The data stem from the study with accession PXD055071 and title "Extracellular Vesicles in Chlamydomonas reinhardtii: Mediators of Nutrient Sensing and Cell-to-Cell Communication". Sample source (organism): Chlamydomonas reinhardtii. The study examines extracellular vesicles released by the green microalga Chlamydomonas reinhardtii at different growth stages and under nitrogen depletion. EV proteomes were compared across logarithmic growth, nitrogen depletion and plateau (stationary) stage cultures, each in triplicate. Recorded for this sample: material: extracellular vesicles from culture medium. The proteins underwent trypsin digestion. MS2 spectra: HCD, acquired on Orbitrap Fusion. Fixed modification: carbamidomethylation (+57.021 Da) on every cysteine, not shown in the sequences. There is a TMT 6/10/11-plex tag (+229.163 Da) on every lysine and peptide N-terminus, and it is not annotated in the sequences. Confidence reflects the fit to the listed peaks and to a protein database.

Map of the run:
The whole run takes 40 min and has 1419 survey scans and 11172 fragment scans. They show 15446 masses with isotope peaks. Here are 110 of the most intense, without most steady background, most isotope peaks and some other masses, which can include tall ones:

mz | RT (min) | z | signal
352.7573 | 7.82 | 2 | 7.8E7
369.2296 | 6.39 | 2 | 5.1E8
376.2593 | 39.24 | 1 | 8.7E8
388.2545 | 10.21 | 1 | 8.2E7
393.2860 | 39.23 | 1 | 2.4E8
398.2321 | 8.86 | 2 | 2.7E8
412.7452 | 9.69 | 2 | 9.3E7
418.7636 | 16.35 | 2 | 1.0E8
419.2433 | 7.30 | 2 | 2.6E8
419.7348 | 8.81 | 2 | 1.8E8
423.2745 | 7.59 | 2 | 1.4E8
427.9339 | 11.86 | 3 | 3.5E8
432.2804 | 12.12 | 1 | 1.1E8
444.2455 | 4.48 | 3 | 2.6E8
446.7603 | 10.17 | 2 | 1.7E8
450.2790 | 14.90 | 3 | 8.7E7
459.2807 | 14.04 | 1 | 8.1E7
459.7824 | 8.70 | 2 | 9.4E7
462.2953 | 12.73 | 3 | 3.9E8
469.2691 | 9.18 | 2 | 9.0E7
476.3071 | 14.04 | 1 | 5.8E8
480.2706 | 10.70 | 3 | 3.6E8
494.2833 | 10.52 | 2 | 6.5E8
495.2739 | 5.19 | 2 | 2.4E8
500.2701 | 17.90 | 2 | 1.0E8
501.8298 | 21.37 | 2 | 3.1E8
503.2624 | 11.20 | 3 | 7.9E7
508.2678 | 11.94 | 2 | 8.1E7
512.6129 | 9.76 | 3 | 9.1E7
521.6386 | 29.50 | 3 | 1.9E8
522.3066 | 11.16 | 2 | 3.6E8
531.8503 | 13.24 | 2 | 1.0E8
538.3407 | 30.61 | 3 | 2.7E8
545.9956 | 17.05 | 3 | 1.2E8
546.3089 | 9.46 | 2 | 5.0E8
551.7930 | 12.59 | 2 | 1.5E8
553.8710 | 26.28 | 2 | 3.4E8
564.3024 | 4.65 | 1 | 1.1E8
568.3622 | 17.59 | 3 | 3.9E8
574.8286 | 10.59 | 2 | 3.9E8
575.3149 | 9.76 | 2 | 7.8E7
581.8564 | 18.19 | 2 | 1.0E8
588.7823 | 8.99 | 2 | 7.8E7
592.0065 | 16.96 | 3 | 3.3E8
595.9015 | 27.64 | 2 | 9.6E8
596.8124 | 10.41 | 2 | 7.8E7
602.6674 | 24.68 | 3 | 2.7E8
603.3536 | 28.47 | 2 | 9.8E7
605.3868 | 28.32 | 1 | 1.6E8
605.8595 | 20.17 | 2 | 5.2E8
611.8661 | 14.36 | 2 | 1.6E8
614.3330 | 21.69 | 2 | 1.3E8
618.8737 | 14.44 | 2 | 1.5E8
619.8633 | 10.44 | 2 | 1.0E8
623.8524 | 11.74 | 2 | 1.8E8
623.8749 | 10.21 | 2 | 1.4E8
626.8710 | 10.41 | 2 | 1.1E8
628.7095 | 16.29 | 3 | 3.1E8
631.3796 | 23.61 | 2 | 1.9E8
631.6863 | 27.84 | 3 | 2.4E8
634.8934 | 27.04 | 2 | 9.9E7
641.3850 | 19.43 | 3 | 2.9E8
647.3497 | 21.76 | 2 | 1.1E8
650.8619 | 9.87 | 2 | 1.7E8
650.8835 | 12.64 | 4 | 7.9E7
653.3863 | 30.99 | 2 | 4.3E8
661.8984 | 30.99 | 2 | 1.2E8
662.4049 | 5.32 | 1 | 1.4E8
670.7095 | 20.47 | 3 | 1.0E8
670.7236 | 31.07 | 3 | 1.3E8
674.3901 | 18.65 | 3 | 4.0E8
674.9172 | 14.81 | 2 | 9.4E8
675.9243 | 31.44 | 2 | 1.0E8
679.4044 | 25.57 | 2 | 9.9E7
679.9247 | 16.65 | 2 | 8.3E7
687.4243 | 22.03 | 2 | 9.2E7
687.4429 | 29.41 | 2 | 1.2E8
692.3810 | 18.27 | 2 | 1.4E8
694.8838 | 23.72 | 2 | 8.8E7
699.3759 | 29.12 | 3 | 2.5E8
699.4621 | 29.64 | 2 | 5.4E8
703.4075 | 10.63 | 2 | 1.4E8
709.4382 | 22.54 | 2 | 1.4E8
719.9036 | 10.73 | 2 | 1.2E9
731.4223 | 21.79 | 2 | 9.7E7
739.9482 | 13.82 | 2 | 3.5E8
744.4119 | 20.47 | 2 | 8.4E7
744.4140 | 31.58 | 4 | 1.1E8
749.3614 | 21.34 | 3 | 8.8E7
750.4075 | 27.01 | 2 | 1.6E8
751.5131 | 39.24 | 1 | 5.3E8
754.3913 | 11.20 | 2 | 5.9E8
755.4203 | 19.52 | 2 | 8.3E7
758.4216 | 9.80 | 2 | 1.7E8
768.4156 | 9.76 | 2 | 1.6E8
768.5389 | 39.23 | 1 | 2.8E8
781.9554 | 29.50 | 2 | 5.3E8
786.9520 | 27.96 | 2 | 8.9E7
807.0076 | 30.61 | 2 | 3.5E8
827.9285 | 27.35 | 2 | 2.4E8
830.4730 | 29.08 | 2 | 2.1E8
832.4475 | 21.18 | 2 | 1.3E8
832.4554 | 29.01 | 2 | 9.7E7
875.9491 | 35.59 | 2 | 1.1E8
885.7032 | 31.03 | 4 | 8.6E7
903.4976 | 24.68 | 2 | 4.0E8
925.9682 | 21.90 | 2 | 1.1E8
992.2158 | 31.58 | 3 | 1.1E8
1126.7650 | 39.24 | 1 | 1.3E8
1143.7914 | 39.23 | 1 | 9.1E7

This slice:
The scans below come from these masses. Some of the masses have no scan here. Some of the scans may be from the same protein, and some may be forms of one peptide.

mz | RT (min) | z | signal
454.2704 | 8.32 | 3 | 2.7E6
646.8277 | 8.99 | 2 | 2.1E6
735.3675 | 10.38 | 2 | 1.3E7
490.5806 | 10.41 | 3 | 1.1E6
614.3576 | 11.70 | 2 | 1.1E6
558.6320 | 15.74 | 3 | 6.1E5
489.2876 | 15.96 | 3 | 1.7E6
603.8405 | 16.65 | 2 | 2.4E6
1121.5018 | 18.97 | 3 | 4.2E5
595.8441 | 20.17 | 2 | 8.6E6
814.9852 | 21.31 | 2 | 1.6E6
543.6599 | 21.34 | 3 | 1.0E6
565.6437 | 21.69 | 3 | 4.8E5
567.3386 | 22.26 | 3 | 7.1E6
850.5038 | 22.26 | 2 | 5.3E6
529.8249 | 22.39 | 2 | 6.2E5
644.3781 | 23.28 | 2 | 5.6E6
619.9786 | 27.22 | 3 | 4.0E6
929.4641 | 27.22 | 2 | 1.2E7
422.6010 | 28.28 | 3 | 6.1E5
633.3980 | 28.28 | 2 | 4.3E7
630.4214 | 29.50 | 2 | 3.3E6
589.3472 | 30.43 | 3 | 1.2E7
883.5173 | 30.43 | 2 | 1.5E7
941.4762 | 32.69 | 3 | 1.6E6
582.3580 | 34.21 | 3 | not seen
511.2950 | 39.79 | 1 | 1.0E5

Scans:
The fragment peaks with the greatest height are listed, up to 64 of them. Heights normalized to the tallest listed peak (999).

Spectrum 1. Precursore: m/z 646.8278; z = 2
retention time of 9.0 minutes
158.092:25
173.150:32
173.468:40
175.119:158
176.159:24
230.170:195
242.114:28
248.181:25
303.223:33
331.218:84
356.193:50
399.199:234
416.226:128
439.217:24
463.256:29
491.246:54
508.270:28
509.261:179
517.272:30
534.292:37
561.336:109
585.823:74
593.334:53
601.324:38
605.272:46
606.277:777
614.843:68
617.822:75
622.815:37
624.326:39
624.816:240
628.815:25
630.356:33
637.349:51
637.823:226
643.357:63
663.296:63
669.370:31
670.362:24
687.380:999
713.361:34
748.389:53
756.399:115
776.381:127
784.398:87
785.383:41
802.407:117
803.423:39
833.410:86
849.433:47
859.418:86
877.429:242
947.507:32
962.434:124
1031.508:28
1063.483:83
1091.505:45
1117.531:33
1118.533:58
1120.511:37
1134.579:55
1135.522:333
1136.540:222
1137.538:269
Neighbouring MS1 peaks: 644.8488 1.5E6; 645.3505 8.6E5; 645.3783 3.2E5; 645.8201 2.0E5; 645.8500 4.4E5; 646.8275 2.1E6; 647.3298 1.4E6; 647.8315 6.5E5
Proposed sequence: TCN[+0.9840]GLTPGSR (confident, 99%)
From: Pherophorin domain-containing protein (CHLRE_16g654700v5, A0A2K3CT35)
Explained peaks:
- 175.119: y1+ +R
- 416.226: y4+ +PGS
- 517.272: y5+ +T
- 630.356: y6+ +L
- 687.380: y7+ +G
- 802.407: y8+ +N[+0.9840]
- 962.434: y9+ +C
- 331.218: b1+ +T
- 491.246: b2+ +C
- 606.277: b3+ +N[+0.9840]
- 663.296: b4+ +G
- 776.381: b5+ +L
- 877.429: b6+ +T
- 1031.508: b8+ +PG
- 1118.533: b9+ +S
- 158.092: y1-NH3+
- 399.199: y4-NH3+
- 669.370: y7-H2O+
- 784.398: y8-H2O+
- 785.383: y8-NH3+
- 859.418: b6-H2O+
- 303.223: a1+
- 463.256: a2+
- 748.389: a5+
- 849.433: a6+
- 637.823: parent-H2O++
- 242.114: PGS internal
- 230.170: whole tag

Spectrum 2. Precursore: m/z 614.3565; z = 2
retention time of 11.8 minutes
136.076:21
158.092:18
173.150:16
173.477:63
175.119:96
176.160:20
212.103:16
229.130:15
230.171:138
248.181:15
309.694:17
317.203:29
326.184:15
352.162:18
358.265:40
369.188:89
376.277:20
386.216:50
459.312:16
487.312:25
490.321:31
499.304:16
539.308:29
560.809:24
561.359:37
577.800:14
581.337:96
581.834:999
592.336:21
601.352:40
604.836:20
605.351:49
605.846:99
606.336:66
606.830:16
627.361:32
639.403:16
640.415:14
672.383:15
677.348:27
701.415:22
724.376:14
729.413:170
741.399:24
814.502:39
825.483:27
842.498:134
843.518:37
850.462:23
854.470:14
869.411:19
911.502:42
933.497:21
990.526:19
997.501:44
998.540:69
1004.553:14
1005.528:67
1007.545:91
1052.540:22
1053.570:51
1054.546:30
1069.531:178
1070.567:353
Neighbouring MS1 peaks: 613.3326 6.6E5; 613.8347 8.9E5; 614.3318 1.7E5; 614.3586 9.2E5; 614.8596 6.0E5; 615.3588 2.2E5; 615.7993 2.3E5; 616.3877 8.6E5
Proposed sequence: SGLNQIPNR (confident, 99%)
From: MPN domain-containing protein (CHLRE_01g016050v5, A0A2K3E5Q8)
Explained peaks:
- 175.119: y1+ +R
- 386.216: y3+ +PN
- 499.304: y4+ +I
- 627.361: y5+ +Q
- 741.399: y6+ +N
- 911.502: y8+ +GL
- 317.203: b1+ +S
- 487.312: b3+ +GL
- 601.352: b4+ +N
- 729.413: b5+ +Q
- 842.498: b6+ +I
- 158.092: y1-NH3+
- 369.188: y3-NH3+
- 724.376: y6-NH3+
- 825.483: b6-NH3+
- 459.312: a3+
- 701.415: a5+
- 814.502: a6+
- 605.351: parent-H2O++
- 605.846: parent-NH3++
- 230.171: whole tag

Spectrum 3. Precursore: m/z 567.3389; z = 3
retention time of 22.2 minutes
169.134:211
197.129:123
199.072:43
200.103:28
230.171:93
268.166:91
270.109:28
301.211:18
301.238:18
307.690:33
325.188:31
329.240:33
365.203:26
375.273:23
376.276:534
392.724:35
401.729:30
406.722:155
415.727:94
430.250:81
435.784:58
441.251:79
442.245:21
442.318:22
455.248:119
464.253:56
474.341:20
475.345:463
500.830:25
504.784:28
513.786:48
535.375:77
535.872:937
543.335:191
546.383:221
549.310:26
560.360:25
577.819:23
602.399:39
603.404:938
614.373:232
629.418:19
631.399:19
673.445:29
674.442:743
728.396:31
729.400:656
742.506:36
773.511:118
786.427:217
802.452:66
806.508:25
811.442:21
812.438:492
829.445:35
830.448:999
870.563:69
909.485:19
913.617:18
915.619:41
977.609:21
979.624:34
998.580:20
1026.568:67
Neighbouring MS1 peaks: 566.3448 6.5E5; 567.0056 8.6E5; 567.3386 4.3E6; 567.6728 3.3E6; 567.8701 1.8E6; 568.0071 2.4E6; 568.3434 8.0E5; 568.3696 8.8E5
Proposed sequence: AELADTPVAGAVK (confident, 99%)
From: Reticulon-like protein (CHLRE_16g689087v5, A8JAH1)
Explained peaks:
- 376.276: y1+ +K
- 475.345: y2+ +V
- 546.383: y3+ +A
- 603.404: y4+ +G
- 674.442: y5+ +A
- 773.511: y6+ +V
- 870.563: y7+ +P
- 435.784: y7++
- 301.211: b1+ +A
- 430.250: b2+ +E
- 543.335: b3+ +L
- 614.373: b4+ +A
- 729.400: b5+ +D
- 830.448: b6+ +T
- 1026.568: b8+ +PV
- 812.438: b6-H2O+
- 909.485: b7-H2O+
- 802.452: a6+
- 998.580: a8+
- 169.134: PV-CO internal
- 197.129: PV internal
- 200.103: AGA internal
- 268.166: PVA internal
- 325.188: PVAG internal
- 230.171: whole tag

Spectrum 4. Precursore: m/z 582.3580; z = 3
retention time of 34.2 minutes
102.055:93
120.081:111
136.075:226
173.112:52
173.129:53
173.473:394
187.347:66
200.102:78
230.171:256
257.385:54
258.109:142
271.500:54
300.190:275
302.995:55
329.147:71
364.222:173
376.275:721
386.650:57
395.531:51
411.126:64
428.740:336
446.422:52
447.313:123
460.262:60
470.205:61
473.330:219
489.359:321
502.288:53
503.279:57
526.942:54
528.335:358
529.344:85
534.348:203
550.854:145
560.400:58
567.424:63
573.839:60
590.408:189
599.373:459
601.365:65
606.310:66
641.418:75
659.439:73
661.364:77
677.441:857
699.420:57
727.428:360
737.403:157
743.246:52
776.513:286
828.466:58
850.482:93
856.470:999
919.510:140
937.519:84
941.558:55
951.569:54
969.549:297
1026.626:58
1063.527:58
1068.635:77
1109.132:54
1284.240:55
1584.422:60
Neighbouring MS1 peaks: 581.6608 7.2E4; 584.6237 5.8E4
Proposed sequence: AGGLAQELVSTLK (confident, 99%)
From: Glycoside hydrolase family 42 N-terminal domain-containing protein (CHLRE_02g117200v5, A0A2K3E3G4)
Explained peaks:
- 376.275: y1+ +K
- 489.359: y2+ +L
- 590.408: y3+ +T
- 677.441: y4+ +S
- 776.513: y5+ +V
- 528.335: b4+
- 599.373: b5+ +A
- 727.428: b6+ +Q
- 856.470: b7+ +E
- 969.549: b8+ +L
- 1068.635: b9+ +V
- 659.439: y4-H2O+
- 941.558: a8+
- 200.102: AQ internal
- 258.109: QE internal
- 300.190: LVS internal
- 329.147: AQE internal
- 102.055: imm E
- 230.171: whole tag

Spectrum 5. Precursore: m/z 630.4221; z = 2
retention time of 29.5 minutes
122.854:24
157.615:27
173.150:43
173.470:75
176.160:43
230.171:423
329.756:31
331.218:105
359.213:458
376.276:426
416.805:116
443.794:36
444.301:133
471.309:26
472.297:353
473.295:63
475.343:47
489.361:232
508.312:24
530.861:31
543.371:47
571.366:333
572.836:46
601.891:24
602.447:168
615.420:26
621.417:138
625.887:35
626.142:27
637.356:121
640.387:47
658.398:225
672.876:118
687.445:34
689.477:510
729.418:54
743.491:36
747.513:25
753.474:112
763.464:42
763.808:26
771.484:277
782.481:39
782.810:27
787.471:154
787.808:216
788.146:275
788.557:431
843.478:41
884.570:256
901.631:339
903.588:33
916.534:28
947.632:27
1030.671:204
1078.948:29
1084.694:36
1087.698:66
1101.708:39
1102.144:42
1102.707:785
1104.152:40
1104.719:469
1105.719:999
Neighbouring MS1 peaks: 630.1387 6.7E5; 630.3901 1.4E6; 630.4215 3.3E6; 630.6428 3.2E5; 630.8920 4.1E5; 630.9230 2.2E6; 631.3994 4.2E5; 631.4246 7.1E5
Proposed sequence: EIVSLLK (confident, 99%)
From: VHS domain-containing protein (CHLRE_13g585100v5, A0A2K3D0P9)
Explained peaks:
- 376.276: y1+ +K
- 489.361: y2+ +L
- 602.447: y3+ +L
- 689.477: y4+ +S
- 901.631: y6+ +IV
- 359.213: b1+ +E
- 472.297: b2+ +I
- 571.366: b3+ +V
- 658.398: b4+ +S
- 771.484: b5+ +L
- 884.570: b6+ +L
- 640.387: b4-H2O+
- 753.474: b5-H2O+
- 331.218: a1+
- 444.301: a2+
- 543.371: a3+
- 743.491: a5+
- 621.417: parent-H2O++
- 230.171: whole tag

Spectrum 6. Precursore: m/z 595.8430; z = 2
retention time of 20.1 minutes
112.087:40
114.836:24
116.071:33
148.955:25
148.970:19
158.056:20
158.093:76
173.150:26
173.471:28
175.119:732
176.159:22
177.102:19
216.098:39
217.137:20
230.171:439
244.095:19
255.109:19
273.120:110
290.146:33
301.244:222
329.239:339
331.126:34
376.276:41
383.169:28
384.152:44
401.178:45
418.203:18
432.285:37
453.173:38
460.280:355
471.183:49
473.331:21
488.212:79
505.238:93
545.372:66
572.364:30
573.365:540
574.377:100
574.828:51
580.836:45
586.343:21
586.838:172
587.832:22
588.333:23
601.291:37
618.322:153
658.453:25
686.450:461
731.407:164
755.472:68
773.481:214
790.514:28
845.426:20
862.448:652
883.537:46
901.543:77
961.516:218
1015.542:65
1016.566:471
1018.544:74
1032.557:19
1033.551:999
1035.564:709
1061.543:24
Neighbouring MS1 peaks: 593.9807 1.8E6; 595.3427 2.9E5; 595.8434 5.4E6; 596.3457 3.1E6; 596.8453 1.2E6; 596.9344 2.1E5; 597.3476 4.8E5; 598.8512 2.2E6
Proposed sequence: VMILSQDR (confident, 99%)
From: Ribosomal protein S1 homologue (S1, Q70DX8)
Explained peaks:
- 175.119: y1+ +R
- 290.146: y2+ +D
- 418.203: y3+ +Q
- 505.238: y4+ +S
- 618.322: y5+ +L
- 731.407: y6+ +I
- 862.448: y7+ +M
- 329.239: b1+ +V
- 460.280: b2+ +M
- 573.365: b3+ +I
- 686.450: b4+ +L
- 773.481: b5+ +S
- 901.543: b6+ +Q
- 1016.566: b7+ +D
- 158.093: y1-NH3+
- 273.120: y2-NH3+
- 401.178: y3-NH3+
- 488.212: y4-NH3+
- 601.291: y5-NH3+
- 845.426: y7-NH3+
- 755.472: b5-H2O+
- 883.537: b6-H2O+
- 301.244: a1+
- 432.285: a2+
- 545.372: a3+
- 658.453: a4+
- 586.838: parent-H2O++
- 216.098: SQ internal
- 244.095: QD internal
- 331.126: SQD internal
- 112.087: imm R-NH3
- 230.171: whole tag

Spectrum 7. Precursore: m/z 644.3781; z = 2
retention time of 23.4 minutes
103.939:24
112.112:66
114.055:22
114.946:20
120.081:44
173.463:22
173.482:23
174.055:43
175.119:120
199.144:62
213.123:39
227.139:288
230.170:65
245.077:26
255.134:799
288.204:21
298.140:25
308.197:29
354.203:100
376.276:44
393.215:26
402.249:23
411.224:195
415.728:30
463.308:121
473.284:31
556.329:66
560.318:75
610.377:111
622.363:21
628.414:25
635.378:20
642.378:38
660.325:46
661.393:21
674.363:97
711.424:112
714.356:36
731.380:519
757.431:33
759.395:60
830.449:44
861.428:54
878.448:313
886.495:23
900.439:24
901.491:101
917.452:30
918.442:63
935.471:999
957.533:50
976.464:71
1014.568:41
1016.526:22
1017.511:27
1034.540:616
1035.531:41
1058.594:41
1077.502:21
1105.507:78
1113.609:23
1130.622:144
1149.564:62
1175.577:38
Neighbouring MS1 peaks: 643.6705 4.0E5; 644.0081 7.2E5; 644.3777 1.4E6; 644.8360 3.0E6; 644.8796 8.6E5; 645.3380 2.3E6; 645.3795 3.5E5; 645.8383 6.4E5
Proposed sequence: TAEEVAALVR (probable, 90%)
From: MPN domain-containing protein (CHLRE_01g016050v5, A0A2K3E5Q8)
Explained peaks:
- 175.119: y1+ +R
- 628.414: y6+
- 886.495: y8+ +EE
- 957.533: y9+ +A
- 402.249: b2+ +TA
- 759.395: b5+ +EEV
- 830.449: b6+ +A
- 901.491: b7+ +A
- 1014.568: b8+ +L
- 635.378: parent-H2O++
- 230.170: whole tag

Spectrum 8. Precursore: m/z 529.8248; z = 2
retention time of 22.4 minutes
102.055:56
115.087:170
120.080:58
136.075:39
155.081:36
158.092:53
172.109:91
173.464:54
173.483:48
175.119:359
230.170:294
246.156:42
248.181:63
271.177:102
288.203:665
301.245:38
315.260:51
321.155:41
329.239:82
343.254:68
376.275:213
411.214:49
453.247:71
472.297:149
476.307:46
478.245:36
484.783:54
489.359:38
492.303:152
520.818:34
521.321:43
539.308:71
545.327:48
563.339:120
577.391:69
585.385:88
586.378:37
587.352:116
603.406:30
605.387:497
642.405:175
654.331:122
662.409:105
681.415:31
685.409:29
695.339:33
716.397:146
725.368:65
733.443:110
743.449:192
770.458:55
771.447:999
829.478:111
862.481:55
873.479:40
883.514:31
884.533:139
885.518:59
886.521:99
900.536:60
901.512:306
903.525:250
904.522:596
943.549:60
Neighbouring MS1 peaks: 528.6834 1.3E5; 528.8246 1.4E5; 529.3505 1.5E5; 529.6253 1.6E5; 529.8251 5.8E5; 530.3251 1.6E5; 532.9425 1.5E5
Proposed sequence: LELGEIR (probable, 95%)
From: HNH nuclease domain-containing protein (CHLRE_02g111300v5, A8I392)
Explained peaks:
- 175.119: y1+ +R
- 288.203: y2+ +I
- 587.352: y5+ +LGE
- 716.397: y6+ +E
- 343.254: b1+ +L
- 472.297: b2+ +E
- 585.385: b3+ +L
- 642.405: b4+ +G
- 771.447: b5+ +E
- 884.533: b6+ +I
- 158.092: y1-NH3+
- 271.177: y2-NH3+
- 315.260: a1+
- 743.449: a5+
- 520.818: parent-H2O++
- 102.055: imm E
- 230.170: whole tag
- 521.321: parent-H2O++ isotope

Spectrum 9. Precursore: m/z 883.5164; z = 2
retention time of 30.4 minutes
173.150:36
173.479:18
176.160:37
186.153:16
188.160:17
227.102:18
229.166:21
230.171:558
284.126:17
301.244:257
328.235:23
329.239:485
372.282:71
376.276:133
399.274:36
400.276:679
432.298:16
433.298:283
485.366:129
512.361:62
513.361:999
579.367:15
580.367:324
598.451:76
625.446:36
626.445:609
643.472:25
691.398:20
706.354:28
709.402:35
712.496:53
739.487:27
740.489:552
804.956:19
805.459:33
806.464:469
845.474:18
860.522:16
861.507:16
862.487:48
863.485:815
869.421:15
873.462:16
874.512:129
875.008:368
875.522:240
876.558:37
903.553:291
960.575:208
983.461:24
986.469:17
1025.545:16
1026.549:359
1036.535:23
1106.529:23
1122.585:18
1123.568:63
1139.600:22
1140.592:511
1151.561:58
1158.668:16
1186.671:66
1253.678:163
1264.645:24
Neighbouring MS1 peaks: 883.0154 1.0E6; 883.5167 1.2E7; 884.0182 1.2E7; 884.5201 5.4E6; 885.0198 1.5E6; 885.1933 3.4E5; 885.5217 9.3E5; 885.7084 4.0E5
Proposed sequence: VALINYGPEFGK (confident, 99%)
From: Large ribosomal subunit protein eL14 domain-containing protein (CHLRE_17g701200v5, A8IQE3)
Explained peaks:
- 376.276: y1+ +K
- 433.298: y2+ +G
- 580.367: y3+ +F
- 806.464: y5+ +PE
- 863.485: y6+ +G
- 1026.549: y7+ +Y
- 1140.592: y8+ +N
- 1253.678: y9+ +I
- 329.239: b1+ +V
- 400.276: b2+ +A
- 513.361: b3+ +L
- 626.445: b4+ +I
- 740.489: b5+ +N
- 903.553: b6+ +Y
- 960.575: b7+ +G
- 1186.671: b9+ +PE
- 691.398: y4-H2O+
- 845.474: y6-H2O+
- 1122.585: y8-H2O+
- 1123.568: y8-NH3+
- 301.244: a1+
- 372.282: a2+
- 485.366: a3+
- 598.451: a4+
- 712.496: a5+
- 1158.668: a9+
- 874.512: parent-H2O++
- 875.008: parent-NH3++
- 227.102: PE internal
- 284.126: GPE internal
- 230.171: whole tag

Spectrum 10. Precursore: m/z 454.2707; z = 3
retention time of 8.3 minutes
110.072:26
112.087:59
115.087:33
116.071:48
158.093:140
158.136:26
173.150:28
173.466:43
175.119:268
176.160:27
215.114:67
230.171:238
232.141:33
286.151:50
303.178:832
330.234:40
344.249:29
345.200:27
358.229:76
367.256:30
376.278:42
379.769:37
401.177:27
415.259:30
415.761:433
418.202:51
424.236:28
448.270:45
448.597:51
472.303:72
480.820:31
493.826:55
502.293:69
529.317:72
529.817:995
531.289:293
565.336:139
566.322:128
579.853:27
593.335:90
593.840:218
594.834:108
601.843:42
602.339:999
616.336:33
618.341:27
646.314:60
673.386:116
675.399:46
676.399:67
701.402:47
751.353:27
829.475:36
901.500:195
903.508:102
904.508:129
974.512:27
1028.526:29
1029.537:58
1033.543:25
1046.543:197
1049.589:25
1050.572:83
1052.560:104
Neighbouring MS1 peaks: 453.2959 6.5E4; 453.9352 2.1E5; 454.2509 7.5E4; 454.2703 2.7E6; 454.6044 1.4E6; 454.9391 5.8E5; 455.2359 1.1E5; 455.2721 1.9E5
Proposed sequence: QKDLDAGR (confident, 99%)
From: Malate synthase (MS1, Q6X898)
Explained peaks:
- 175.119: y1+ +R
- 232.141: y2+ +G
- 303.178: y3+ +A
- 418.202: y4+ +D
- 531.289: y5+ +L
- 646.314: y6+ +D
- 502.293: y7++ +K
- 358.229: b1+ +Q
- 415.761: b3++ +KD
- 472.303: b4++ +L
- 529.817: b5++ +D
- 565.336: b6++ +A
- 593.840: b7++ +G
- 158.093: y1-NH3+
- 215.114: y2-NH3+
- 286.151: y3-NH3+
- 401.177: y4-NH3+
- 330.234: a1+
- 448.270: parent-H2O+++
- 448.597: parent-NH3+++
- 701.402: KDLD internal
- 112.087: imm R-NH3
- 230.171: whole tag

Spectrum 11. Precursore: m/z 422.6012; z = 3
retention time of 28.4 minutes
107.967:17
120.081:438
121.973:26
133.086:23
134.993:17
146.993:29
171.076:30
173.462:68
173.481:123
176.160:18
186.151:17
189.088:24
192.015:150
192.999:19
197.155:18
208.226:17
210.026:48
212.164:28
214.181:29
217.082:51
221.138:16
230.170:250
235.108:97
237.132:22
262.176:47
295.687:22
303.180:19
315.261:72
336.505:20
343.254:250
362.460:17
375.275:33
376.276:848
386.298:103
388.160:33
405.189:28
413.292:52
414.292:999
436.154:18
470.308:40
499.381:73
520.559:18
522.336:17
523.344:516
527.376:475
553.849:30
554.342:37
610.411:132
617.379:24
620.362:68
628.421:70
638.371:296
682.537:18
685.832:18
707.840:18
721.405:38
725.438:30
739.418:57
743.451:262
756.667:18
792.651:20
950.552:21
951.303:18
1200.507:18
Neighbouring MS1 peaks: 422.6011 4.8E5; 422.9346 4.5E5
Proposed sequence: LAITDFK (confident, 99%)
From: Large ribosomal subunit protein eL14 domain-containing protein (CHLRE_17g701200v5, A8IQE3)
Explained peaks:
- 376.276: y1+ +K
- 523.344: y2+ +F
- 262.176: y2++
- 638.371: y3+ +D
- 739.418: y4+ +T
- 343.254: b1+ +L
- 414.292: b2+ +A
- 527.376: b3+ +I
- 628.421: b4+ +T
- 743.451: b5+ +D
- 620.362: y3-H2O+
- 721.405: y4-H2O+
- 610.411: b4-H2O+
- 725.438: b5-H2O+
- 315.261: a1+
- 386.298: a2+
- 499.381: a3+
- 189.088: TD-CO internal
- 217.082: TD internal
- 120.081: imm F
- 230.170: whole tag

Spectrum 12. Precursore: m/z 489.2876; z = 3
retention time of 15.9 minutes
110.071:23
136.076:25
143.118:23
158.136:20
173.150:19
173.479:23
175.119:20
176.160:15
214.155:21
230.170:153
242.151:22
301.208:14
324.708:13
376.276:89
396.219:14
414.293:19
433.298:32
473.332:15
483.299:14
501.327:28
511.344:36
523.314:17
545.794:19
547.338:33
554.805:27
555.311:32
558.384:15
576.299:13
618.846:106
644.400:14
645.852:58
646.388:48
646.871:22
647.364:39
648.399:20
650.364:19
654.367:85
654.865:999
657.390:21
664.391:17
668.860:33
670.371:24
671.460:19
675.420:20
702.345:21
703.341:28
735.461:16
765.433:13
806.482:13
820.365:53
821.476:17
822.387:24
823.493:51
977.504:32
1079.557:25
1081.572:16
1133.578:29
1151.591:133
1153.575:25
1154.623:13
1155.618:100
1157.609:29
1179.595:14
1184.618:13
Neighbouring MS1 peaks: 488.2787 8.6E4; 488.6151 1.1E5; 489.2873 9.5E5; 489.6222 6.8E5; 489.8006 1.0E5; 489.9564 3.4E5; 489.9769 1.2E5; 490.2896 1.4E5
Proposed sequence: AISYTGPNGK (probable, 90%)
From: Malate synthase (MS1, Q6X898)
Explained peaks:
- 376.276: y1+ +K
- 433.298: y2+ +G
- 547.338: y3+ +N
- 644.400: y4+ +P
- 301.208: b1+ +A
- 414.293: b2+ +I
- 501.327: b3+ +S
- 664.391: b4+ +Y
- 765.433: b5+ +T
- 646.388: b4-H2O+
- 473.332: a3+
- 136.076: imm Y
- 230.170: whole tag

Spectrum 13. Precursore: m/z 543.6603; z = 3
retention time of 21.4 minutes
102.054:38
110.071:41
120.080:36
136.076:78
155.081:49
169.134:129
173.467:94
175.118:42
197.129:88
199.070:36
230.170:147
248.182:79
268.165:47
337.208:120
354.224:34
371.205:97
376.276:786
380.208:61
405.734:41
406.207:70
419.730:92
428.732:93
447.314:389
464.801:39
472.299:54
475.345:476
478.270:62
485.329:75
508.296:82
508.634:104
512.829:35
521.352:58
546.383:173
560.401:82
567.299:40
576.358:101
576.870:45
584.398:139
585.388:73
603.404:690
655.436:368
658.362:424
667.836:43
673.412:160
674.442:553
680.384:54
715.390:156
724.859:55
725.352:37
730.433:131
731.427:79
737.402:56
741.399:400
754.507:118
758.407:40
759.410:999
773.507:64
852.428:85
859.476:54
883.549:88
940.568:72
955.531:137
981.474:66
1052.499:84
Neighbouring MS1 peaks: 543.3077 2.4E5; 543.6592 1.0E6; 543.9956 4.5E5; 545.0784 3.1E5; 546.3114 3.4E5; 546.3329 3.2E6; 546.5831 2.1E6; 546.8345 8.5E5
Compared with scan 3, the neutral mass is about 71.04 Da lighter. Shared peaks include scan 3's y1+, y2+, y3+, y4+, y5+ and y6+. Shifted by that mass: scan 3's b3+ to 472.299 (b2+ here), b5+ to 658.362 (b4+ here), b6+ to 759.410 (b5+ here), b8+ to 955.531 (b7+ here).
Proposed sequence: ELADTPVAGAVK (confident, 99%)
From: Reticulon-like protein (CHLRE_16g689087v5, A8JAH1)
Explained peaks:
- 376.276: y1+ +K
- 475.345: y2+ +V
- 546.383: y3+ +A
- 603.404: y4+ +G
- 674.442: y5+ +A
- 773.507: y6+ +V
- 472.299: b2+ +EL
- 658.362: b4+ +AD
- 759.410: b5+ +T
- 955.531: b7+ +PV
- 741.399: b5-H2O+
- 169.134: PV-CO internal
- 197.129: PV internal
- 268.165: PVA internal
- 102.054: imm E
- 230.170: whole tag

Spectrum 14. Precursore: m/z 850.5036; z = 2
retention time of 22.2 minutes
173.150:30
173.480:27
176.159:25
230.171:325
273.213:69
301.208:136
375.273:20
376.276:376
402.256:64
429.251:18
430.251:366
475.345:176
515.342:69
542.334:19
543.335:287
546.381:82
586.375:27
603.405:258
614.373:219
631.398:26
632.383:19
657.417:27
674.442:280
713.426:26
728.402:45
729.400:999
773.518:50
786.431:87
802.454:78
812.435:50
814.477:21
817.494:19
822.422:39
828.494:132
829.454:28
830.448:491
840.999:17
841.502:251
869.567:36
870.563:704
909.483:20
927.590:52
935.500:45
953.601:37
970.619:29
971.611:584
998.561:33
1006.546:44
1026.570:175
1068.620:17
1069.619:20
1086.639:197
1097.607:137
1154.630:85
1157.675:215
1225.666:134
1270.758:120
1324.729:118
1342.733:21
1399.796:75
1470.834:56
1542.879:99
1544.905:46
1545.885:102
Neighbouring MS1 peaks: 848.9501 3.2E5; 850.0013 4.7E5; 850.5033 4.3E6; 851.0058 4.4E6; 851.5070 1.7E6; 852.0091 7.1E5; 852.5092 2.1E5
Same neutral mass as scan 3, in a different charge state and at about the same time. Shared peaks include that scan's b8+, y1+, y2+, y3+, y4+, y5+, y6+ and y7+.
Proposed sequence: AELADTPVAGAVK (confident, 99%)
From: Reticulon-like protein (CHLRE_16g689087v5, A8JAH1)
Explained peaks:
- 376.276: y1+ +K
- 475.345: y2+ +V
- 546.381: y3+ +A
- 603.405: y4+ +G
- 674.442: y5+ +A
- 773.518: y6+ +V
- 870.563: y7+ +P
- 971.611: y8+ +T
- 1086.639: y9+ +D
- 1157.675: y10+ +A
- 1270.758: y11+ +L
- 1399.796: y12+ +E
- 301.208: b1+ +A
- 430.251: b2+ +E
- 543.335: b3+ +L
- 614.373: b4+ +A
- 729.400: b5+ +D
- 830.448: b6+ +T
- 1026.570: b8+ +PV
- 1097.607: b9+ +A
- 1154.630: b10+ +G
- 1225.666: b11+ +A
- 1324.729: b12+ +V
- 586.375: y4-NH3+
- 657.417: y5-NH3+
- 953.601: y8-H2O+
- 1068.620: y9-H2O+
- 1069.619: y9-NH3+
- 812.435: b6-H2O+
- 909.483: b7-H2O+
- 273.213: a1+
- 402.256: a2+
- 515.342: a3+
- 802.454: a6+
- 841.502: parent-H2O++
- 230.171: whole tag

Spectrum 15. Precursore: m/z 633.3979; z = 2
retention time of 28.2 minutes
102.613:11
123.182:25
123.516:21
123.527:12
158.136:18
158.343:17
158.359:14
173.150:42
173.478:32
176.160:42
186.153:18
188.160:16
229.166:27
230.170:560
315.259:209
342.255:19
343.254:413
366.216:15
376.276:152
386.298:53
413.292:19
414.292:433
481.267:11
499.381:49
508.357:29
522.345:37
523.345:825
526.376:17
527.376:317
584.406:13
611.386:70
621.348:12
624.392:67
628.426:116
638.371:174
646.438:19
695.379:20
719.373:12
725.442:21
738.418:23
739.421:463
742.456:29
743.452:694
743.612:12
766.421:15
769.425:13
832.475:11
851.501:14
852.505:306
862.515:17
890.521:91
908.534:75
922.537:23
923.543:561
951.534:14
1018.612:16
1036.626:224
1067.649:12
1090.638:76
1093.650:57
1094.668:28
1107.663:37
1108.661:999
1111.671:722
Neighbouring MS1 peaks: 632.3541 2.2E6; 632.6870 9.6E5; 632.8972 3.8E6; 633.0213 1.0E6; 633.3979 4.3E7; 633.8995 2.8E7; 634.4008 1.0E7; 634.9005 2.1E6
The same neutral mass as scan 11, at another charge and at about the same time. Recurring here: scan 11's b2+, b3+, b4+, b5+, y1+, y2+, y3+ and y4+.
Proposed sequence: LAITDFK (confident, 99%)
From: Large ribosomal subunit protein eL14 domain-containing protein (CHLRE_17g701200v5, A8IQE3)
Explained peaks:
- 376.276: y1+ +K
- 523.345: y2+ +F
- 638.371: y3+ +D
- 739.421: y4+ +T
- 852.505: y5+ +I
- 923.543: y6+ +A
- 343.254: b1+ +L
- 414.292: b2+ +A
- 527.376: b3+ +I
- 628.426: b4+ +T
- 743.452: b5+ +D
- 890.521: b6+ +F
- 621.348: y3-NH3+
- 725.442: b5-H2O+
- 315.259: a1+
- 386.298: a2+
- 499.381: a3+
- 624.392: parent-H2O++
- 230.170: whole tag

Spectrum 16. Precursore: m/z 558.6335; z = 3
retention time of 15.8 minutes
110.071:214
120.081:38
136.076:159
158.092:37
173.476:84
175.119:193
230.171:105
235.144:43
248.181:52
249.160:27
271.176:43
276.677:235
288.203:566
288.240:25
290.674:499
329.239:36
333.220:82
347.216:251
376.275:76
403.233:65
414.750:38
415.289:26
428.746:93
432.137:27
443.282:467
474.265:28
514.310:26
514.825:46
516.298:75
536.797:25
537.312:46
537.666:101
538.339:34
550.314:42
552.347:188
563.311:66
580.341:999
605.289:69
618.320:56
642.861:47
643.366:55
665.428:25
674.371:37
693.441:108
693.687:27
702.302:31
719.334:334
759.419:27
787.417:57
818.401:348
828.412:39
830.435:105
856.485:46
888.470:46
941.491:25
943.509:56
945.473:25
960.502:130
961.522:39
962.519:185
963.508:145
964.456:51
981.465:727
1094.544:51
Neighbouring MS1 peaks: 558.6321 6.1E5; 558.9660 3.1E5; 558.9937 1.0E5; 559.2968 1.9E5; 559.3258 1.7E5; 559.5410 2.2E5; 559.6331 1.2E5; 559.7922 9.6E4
Proposed sequence: VNHIYVNSDDIR (confident, 99%)
From: MPN domain-containing protein (CHLRE_01g016050v5, A0A2K3E5Q8)
Explained peaks:
- 175.119: y1+ +R
- 288.203: y2+ +I
- 403.233: y3+ +D
- 605.289: y5+ +SD
- 719.334: y6+ +N
- 818.401: y7+ +V
- 981.465: y8+ +Y
- 1094.544: y9+ +I
- 329.239: b1+ +V
- 443.282: b2+ +N
- 580.341: b3+ +H
- 290.674: b3++
- 347.216: b4++ +I
- 856.485: b5+ +Y
- 428.746: b5++
- 158.092: y1-NH3+
- 271.176: y2-NH3+
- 702.302: y6-NH3+
- 563.311: b3-NH3+
- 415.289: a2+
- 552.347: a3+
- 432.137: NSDD internal
- 110.071: imm H
- 136.076: imm Y
- 230.171: whole tag

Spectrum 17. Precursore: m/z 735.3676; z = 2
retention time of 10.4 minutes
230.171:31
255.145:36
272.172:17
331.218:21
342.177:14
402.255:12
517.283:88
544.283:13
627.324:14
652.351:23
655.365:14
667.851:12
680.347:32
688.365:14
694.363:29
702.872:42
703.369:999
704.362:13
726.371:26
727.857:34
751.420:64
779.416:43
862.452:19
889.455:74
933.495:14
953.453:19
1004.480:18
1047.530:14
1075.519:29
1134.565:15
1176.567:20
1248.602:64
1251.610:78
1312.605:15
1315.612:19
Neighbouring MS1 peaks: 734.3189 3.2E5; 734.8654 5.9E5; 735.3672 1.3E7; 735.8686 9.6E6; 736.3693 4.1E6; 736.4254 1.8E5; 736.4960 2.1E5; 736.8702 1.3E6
Proposed sequence: TTNDEYADRR (probable, 90%)
From: Protein OSCP1 (CHLRE_17g732100v5, A0A2K3CR17)
Explained peaks:
- 517.283: y4+
- 680.347: y5+ +Y
- 331.218: b1+ +T
- 953.453: b6+
- 726.371: parent-H2O++
- 230.171: whole tag

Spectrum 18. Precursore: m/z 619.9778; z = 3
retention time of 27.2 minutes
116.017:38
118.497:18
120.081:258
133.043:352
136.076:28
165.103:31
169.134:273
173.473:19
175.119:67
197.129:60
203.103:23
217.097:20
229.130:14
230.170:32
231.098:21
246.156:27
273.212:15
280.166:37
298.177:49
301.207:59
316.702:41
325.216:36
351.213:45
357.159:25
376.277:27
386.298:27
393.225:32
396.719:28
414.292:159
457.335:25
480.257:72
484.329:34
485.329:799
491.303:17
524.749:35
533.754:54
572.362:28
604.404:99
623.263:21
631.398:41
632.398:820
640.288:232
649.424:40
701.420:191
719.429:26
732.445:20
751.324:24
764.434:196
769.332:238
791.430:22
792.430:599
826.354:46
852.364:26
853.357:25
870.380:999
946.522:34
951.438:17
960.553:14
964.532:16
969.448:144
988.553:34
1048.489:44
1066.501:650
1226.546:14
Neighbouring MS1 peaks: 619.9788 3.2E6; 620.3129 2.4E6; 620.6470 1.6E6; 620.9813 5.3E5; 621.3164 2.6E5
Proposed sequence: AIAFCPVTECSFAR (confident, 99%)
From: Ribosomal protein S1 homologue (S1, Q70DX8)
Explained peaks:
- 175.119: y1+ +R
- 246.156: y2+ +A
- 393.225: y3+ +F
- 480.257: y4+ +S
- 640.288: y5+ +C
- 769.332: y6+ +E
- 870.380: y7+ +T
- 969.448: y8+ +V
- 1066.501: y9+ +P
- 533.754: y9++
- 301.207: b1+ +A
- 414.292: b2+ +I
- 485.329: b3+ +A
- 632.398: b4+ +F
- 792.430: b5+ +C
- 988.553: b7+ +PV
- 229.130: y2-NH3+
- 623.263: y5-NH3+
- 751.324: y6-H2O+
- 852.364: y7-H2O+
- 853.357: y7-NH3+
- 951.438: y8-H2O+
- 1048.489: y9-H2O+
- 524.749: y9-H2O++
- 273.212: a1+
- 386.298: a2+
- 457.335: a3+
- 604.404: a4+
- 764.434: a5+
- 960.553: a7+
- 169.134: PV-CO internal
- 197.129: PV internal
- 203.103: TE-CO internal
- 231.098: TE internal
- 280.166: PVT-H2O internal
- 298.177: PVT internal
- 357.159: CPV internal
- 120.081: imm F
- 133.043: imm C(cam)
- 230.170: whole tag

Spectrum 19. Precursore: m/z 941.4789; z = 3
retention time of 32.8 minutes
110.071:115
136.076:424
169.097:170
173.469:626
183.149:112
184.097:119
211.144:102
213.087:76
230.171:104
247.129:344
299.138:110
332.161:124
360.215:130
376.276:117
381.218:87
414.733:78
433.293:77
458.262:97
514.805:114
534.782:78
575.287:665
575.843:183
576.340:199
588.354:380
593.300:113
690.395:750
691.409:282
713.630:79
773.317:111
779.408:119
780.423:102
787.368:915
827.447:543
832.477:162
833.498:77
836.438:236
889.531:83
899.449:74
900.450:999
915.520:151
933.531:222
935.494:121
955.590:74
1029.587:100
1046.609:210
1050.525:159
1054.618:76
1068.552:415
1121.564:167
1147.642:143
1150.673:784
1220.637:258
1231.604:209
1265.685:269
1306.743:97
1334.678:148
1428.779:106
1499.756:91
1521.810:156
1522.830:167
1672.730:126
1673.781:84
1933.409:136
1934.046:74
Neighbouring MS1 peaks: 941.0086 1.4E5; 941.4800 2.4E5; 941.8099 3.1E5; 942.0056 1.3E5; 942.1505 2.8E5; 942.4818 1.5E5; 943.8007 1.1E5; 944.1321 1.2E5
Proposed sequence: TEDPDLPAYYYDPLIHPIAAYR (probable, 90%)
From: MPN domain-containing protein (CHLRE_01g016050v5, A0A2K3E5Q8)
Explained peaks:
- 690.395: y6+
- 827.447: y7+ +H
- 1150.673: y10+ +PLI
- 575.843: y10++
- 1265.685: y11+ +D
- 1428.779: y12+ +Y
- 575.287: b3+ +TED
- 787.368: b5+ +PD
- 900.450: b6+ +L
- 1068.552: b8+ +PA
- 1231.604: b9+ +Y
- 1672.730: b12+ +YYD
- 1050.525: b8-H2O+
- 935.494: parent-H2O+++
- 169.097: PA internal
- 183.149: LP-CO internal
- 211.144: LP internal
- 213.087: DP internal
- 332.161: PAY internal
- 773.317: PAYYYD internal
- 110.071: imm H
- 136.076: imm Y
- 230.171: whole tag
- 576.340: y10++ isotope

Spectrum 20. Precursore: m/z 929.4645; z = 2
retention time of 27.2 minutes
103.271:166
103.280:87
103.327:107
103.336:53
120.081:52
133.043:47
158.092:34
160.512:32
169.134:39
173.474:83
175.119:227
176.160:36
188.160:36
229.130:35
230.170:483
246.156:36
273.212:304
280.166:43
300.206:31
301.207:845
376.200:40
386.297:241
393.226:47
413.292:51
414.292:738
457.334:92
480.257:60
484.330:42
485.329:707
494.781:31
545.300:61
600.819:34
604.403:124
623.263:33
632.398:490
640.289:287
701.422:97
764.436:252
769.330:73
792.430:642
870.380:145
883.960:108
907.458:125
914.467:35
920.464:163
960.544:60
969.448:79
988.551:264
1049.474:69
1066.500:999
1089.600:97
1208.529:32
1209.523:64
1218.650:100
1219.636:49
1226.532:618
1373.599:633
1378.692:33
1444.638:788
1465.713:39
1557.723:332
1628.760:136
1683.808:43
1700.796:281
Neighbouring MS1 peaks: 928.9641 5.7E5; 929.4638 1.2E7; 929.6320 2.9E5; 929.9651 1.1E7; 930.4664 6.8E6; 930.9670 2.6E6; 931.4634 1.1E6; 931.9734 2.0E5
The same neutral mass as scan 18, at another charge and at about the same time. The peaks in common include scan 18's y2+, y3+, y4+, y5+, y6+, y7+, y8+ and y9+.
Proposed sequence: AIAFCPVTECSFAR (confident, 99%)
From: Ribosomal protein S1 homologue (S1, Q70DX8)
Explained peaks:
- 175.119: y1+ +R
- 246.156: y2+ +A
- 393.226: y3+ +F
- 480.257: y4+ +S
- 640.289: y5+ +C
- 769.330: y6+ +E
- 870.380: y7+ +T
- 969.448: y8+ +V
- 1066.500: y9+ +P
- 1226.532: y10+ +C
- 1373.599: y11+ +F
- 1444.638: y12+ +A
- 1557.723: y13+ +I
- 301.207: b1+ +A
- 414.292: b2+ +I
- 485.329: b3+ +A
- 632.398: b4+ +F
- 792.430: b5+ +C
- 988.551: b7+ +PV
- 1089.600: b8+ +T
- 1218.650: b9+ +E
- 1465.713: b11+ +CS
- 1683.808: b13+ +FA
- 158.092: y1-NH3+
- 229.130: y2-NH3+
- 376.200: y3-NH3+
- 623.263: y5-NH3+
- 1049.474: y9-NH3+
- 1208.529: y10-H2O+
- 273.212: a1+
- 386.297: a2+
- 457.334: a3+
- 604.403: a4+
- 764.436: a5+
- 920.464: parent-H2O++
- 120.081: imm F
- 133.043: imm C(cam)
- 230.170: whole tag

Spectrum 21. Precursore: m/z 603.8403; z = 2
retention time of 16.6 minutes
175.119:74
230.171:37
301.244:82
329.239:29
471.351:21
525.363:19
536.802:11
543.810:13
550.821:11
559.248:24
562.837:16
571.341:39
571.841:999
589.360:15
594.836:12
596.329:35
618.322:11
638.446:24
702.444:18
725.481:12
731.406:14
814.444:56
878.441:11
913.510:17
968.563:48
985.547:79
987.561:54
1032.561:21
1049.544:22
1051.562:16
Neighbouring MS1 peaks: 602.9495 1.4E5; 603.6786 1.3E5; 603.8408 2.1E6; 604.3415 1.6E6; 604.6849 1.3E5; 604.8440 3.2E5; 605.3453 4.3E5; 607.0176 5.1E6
Against scan 6, this peptide measures about 15.99 Da heavier. Recurring here: scan 6's b1+, y1+, y5+ and y6+. Moved by the same mass: that scan's b3+ to 589.360, b4+ to 702.444, b7+ to 1032.561, y7+ to 878.441.
Proposed sequence: VM[+15.9949]ILSQDR (confident, 99%)
From: Ribosomal protein S1 homologue (S1, Q70DX8)
Explained peaks:
- 175.119: y1+ +R
- 618.322: y5+
- 731.406: y6+ +I
- 878.441: y7+ +M[+15.9949]
- 329.239: b1+ +V
- 589.360: b3+ +M[+15.9949]I
- 702.444: b4+ +L
- 1032.561: b7+ +SQD
- 814.444: y7-CH4SO+
- 525.363: b3-CH4SO+
- 638.446: b4-CH4SO+
- 725.481: b5-CH4SO+
- 968.563: b7-CH4SO+
- 301.244: a1+
- 571.841: parent-CH4SO++
- 594.836: parent-H2O++
- 230.171: whole tag

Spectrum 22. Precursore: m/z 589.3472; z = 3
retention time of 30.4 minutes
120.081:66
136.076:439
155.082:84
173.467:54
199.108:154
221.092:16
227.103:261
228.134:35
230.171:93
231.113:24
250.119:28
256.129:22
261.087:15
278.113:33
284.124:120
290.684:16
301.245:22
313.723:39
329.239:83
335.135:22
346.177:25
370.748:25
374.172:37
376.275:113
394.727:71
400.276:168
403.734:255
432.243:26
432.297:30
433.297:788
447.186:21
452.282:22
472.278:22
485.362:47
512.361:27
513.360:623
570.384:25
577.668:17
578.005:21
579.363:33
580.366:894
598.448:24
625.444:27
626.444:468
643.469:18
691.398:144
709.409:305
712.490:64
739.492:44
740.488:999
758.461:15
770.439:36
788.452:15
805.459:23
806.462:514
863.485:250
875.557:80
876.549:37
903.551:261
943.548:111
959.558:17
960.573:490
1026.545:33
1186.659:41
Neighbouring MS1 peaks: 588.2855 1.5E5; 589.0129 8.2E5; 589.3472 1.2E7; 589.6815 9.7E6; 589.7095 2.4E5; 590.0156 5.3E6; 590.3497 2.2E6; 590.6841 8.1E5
Same neutral mass as scan 9, in a different charge state and at about the same time. Recurring here: scan 9's b7+, b9+, y1+, y2+, y3+, y5+, y6+ and y7+.
Proposed sequence: VALINYGPEFGK (confident, 99%)
From: Large ribosomal subunit protein eL14 domain-containing protein (CHLRE_17g701200v5, A8IQE3)
Explained peaks:
- 376.275: y1+ +K
- 433.297: y2+ +G
- 580.366: y3+ +F
- 290.684: y3++
- 709.409: y4+ +E
- 806.462: y5+ +P
- 403.734: y5++
- 863.485: y6+ +G
- 432.243: y6++
- 1026.545: y7+ +Y
- 329.239: b1+ +V
- 400.276: b2+ +A
- 513.360: b3+ +L
- 626.444: b4+ +I
- 740.488: b5+ +N
- 903.551: b6+ +Y
- 960.573: b7+ +G
- 1186.659: b9+ +PE
- 691.398: y4-H2O+
- 788.452: y5-H2O+
- 394.727: y5-H2O++
- 943.548: b7-NH3+
- 301.245: a1+
- 485.362: a3+
- 598.448: a4+
- 712.490: a5+
- 875.557: a6+
- 155.082: GP internal
- 199.108: PE-CO internal
- 221.092: YG internal
- 227.103: PE internal
- 228.134: IN internal
- 250.119: NY-CO internal
- 278.113: NY internal
- 284.124: GPE internal
- 335.135: NYG internal
- 374.172: PEF internal
- 447.186: YGPE internal
- 120.081: imm F
- 136.076: imm Y
- 230.171: whole tag

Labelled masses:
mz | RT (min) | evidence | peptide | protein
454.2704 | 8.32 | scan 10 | QKDLDAGR | MS1
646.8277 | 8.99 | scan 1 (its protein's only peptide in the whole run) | TCN[+0.9840]GLTPGSR | Pherophorin domain-containing protein (A0A2K3CT35) (rests on one peptide)
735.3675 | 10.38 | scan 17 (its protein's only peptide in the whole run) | TTNDEYADRR | Protein OSCP1 (A0A2K3CR17) (rests on one peptide)
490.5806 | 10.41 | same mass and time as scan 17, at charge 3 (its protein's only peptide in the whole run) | TTNDEYADRR | Protein OSCP1 (A0A2K3CR17) (rests on one peptide)
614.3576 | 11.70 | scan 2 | SGLNQIPNR | MPN domain-containing protein (A0A2K3E5Q8)
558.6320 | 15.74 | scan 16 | VNHIYVNSDDIR | MPN domain-containing protein (A0A2K3E5Q8)
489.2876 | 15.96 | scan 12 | AISYTGPNGK | MS1
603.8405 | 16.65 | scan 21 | VM[+15.9949]ILSQDR | Ribosomal protein S1 homologue (Q70DX8)
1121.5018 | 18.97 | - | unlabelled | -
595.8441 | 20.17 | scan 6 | VMILSQDR | Ribosomal protein S1 homologue (Q70DX8)
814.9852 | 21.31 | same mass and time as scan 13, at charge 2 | ELADTPVAGAVK | Reticulon-like protein (A8JAH1)
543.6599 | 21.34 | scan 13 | ELADTPVAGAVK | Reticulon-like protein (A8JAH1)
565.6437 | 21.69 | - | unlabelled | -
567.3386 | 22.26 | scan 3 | AELADTPVAGAVK | Reticulon-like protein (A8JAH1)
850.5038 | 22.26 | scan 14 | AELADTPVAGAVK | Reticulon-like protein (A8JAH1)
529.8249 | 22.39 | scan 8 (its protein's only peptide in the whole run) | LELGEIR | HNH nuclease domain-containing protein (A8I392) (rests on one peptide)
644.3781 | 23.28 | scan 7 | TAEEVAALVR | MPN domain-containing protein (A0A2K3E5Q8)
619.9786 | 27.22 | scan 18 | AIAFCPVTECSFAR | Ribosomal protein S1 homologue (Q70DX8)
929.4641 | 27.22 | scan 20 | AIAFCPVTECSFAR | Ribosomal protein S1 homologue (Q70DX8)
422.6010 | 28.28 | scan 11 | LAITDFK | Large ribosomal subunit protein eL14 domain-containing protein (A8IQE3)
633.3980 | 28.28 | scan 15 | LAITDFK | Large ribosomal subunit protein eL14 domain-containing protein (A8IQE3)
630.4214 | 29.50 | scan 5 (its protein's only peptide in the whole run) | EIVSLLK | VHS domain-containing protein (A0A2K3D0P9) (rests on one peptide)
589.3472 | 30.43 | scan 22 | VALINYGPEFGK | Large ribosomal subunit protein eL14 domain-containing protein (A8IQE3)
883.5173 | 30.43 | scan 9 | VALINYGPEFGK | Large ribosomal subunit protein eL14 domain-containing protein (A8IQE3)
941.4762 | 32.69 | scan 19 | TEDPDLPAYYYDPLIHPIAAYR | MPN domain-containing protein (A0A2K3E5Q8)
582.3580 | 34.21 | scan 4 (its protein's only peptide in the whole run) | AGGLAQELVSTLK | Glycoside hydrolase family 42 N-terminal domain-containing protein (A0A2K3E3G4) (rests on one peptide)
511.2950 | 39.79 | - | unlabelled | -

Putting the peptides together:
- Scans 2, 7, 16 and 19: 4 peptides of MPN domain-containing protein (CHLRE_01g016050v5, A0A2K3E5Q8). These scans cover residues 400-421, 1588-1596, 1905-1914 and 2151-2162 of its 2398 residues.
- Scans 3, 13 and 14: 2 peptides of Reticulon-like protein (CHLRE_16g689087v5, A8JAH1). These scans cover residues 19-31 of its 353 residues.
- Scans 6, 18, 20 and 21: 2 peptides of Ribosomal protein S1 homologue (S1, Q70DX8). These scans cover residues 164-177 and 362-369 of its 436 residues.
- Scans 9, 11, 15 and 22: 2 peptides of Large ribosomal subunit protein eL14 domain-containing protein (CHLRE_17g701200v5, A8IQE3). These scans cover residues 12-23 and 53-59 of its 137 residues.
- Scans 10 and 12: 2 peptides of Malate synthase (MS1, Q6X898). These scans cover residues 53-60 and 142-151 of its 546 residues.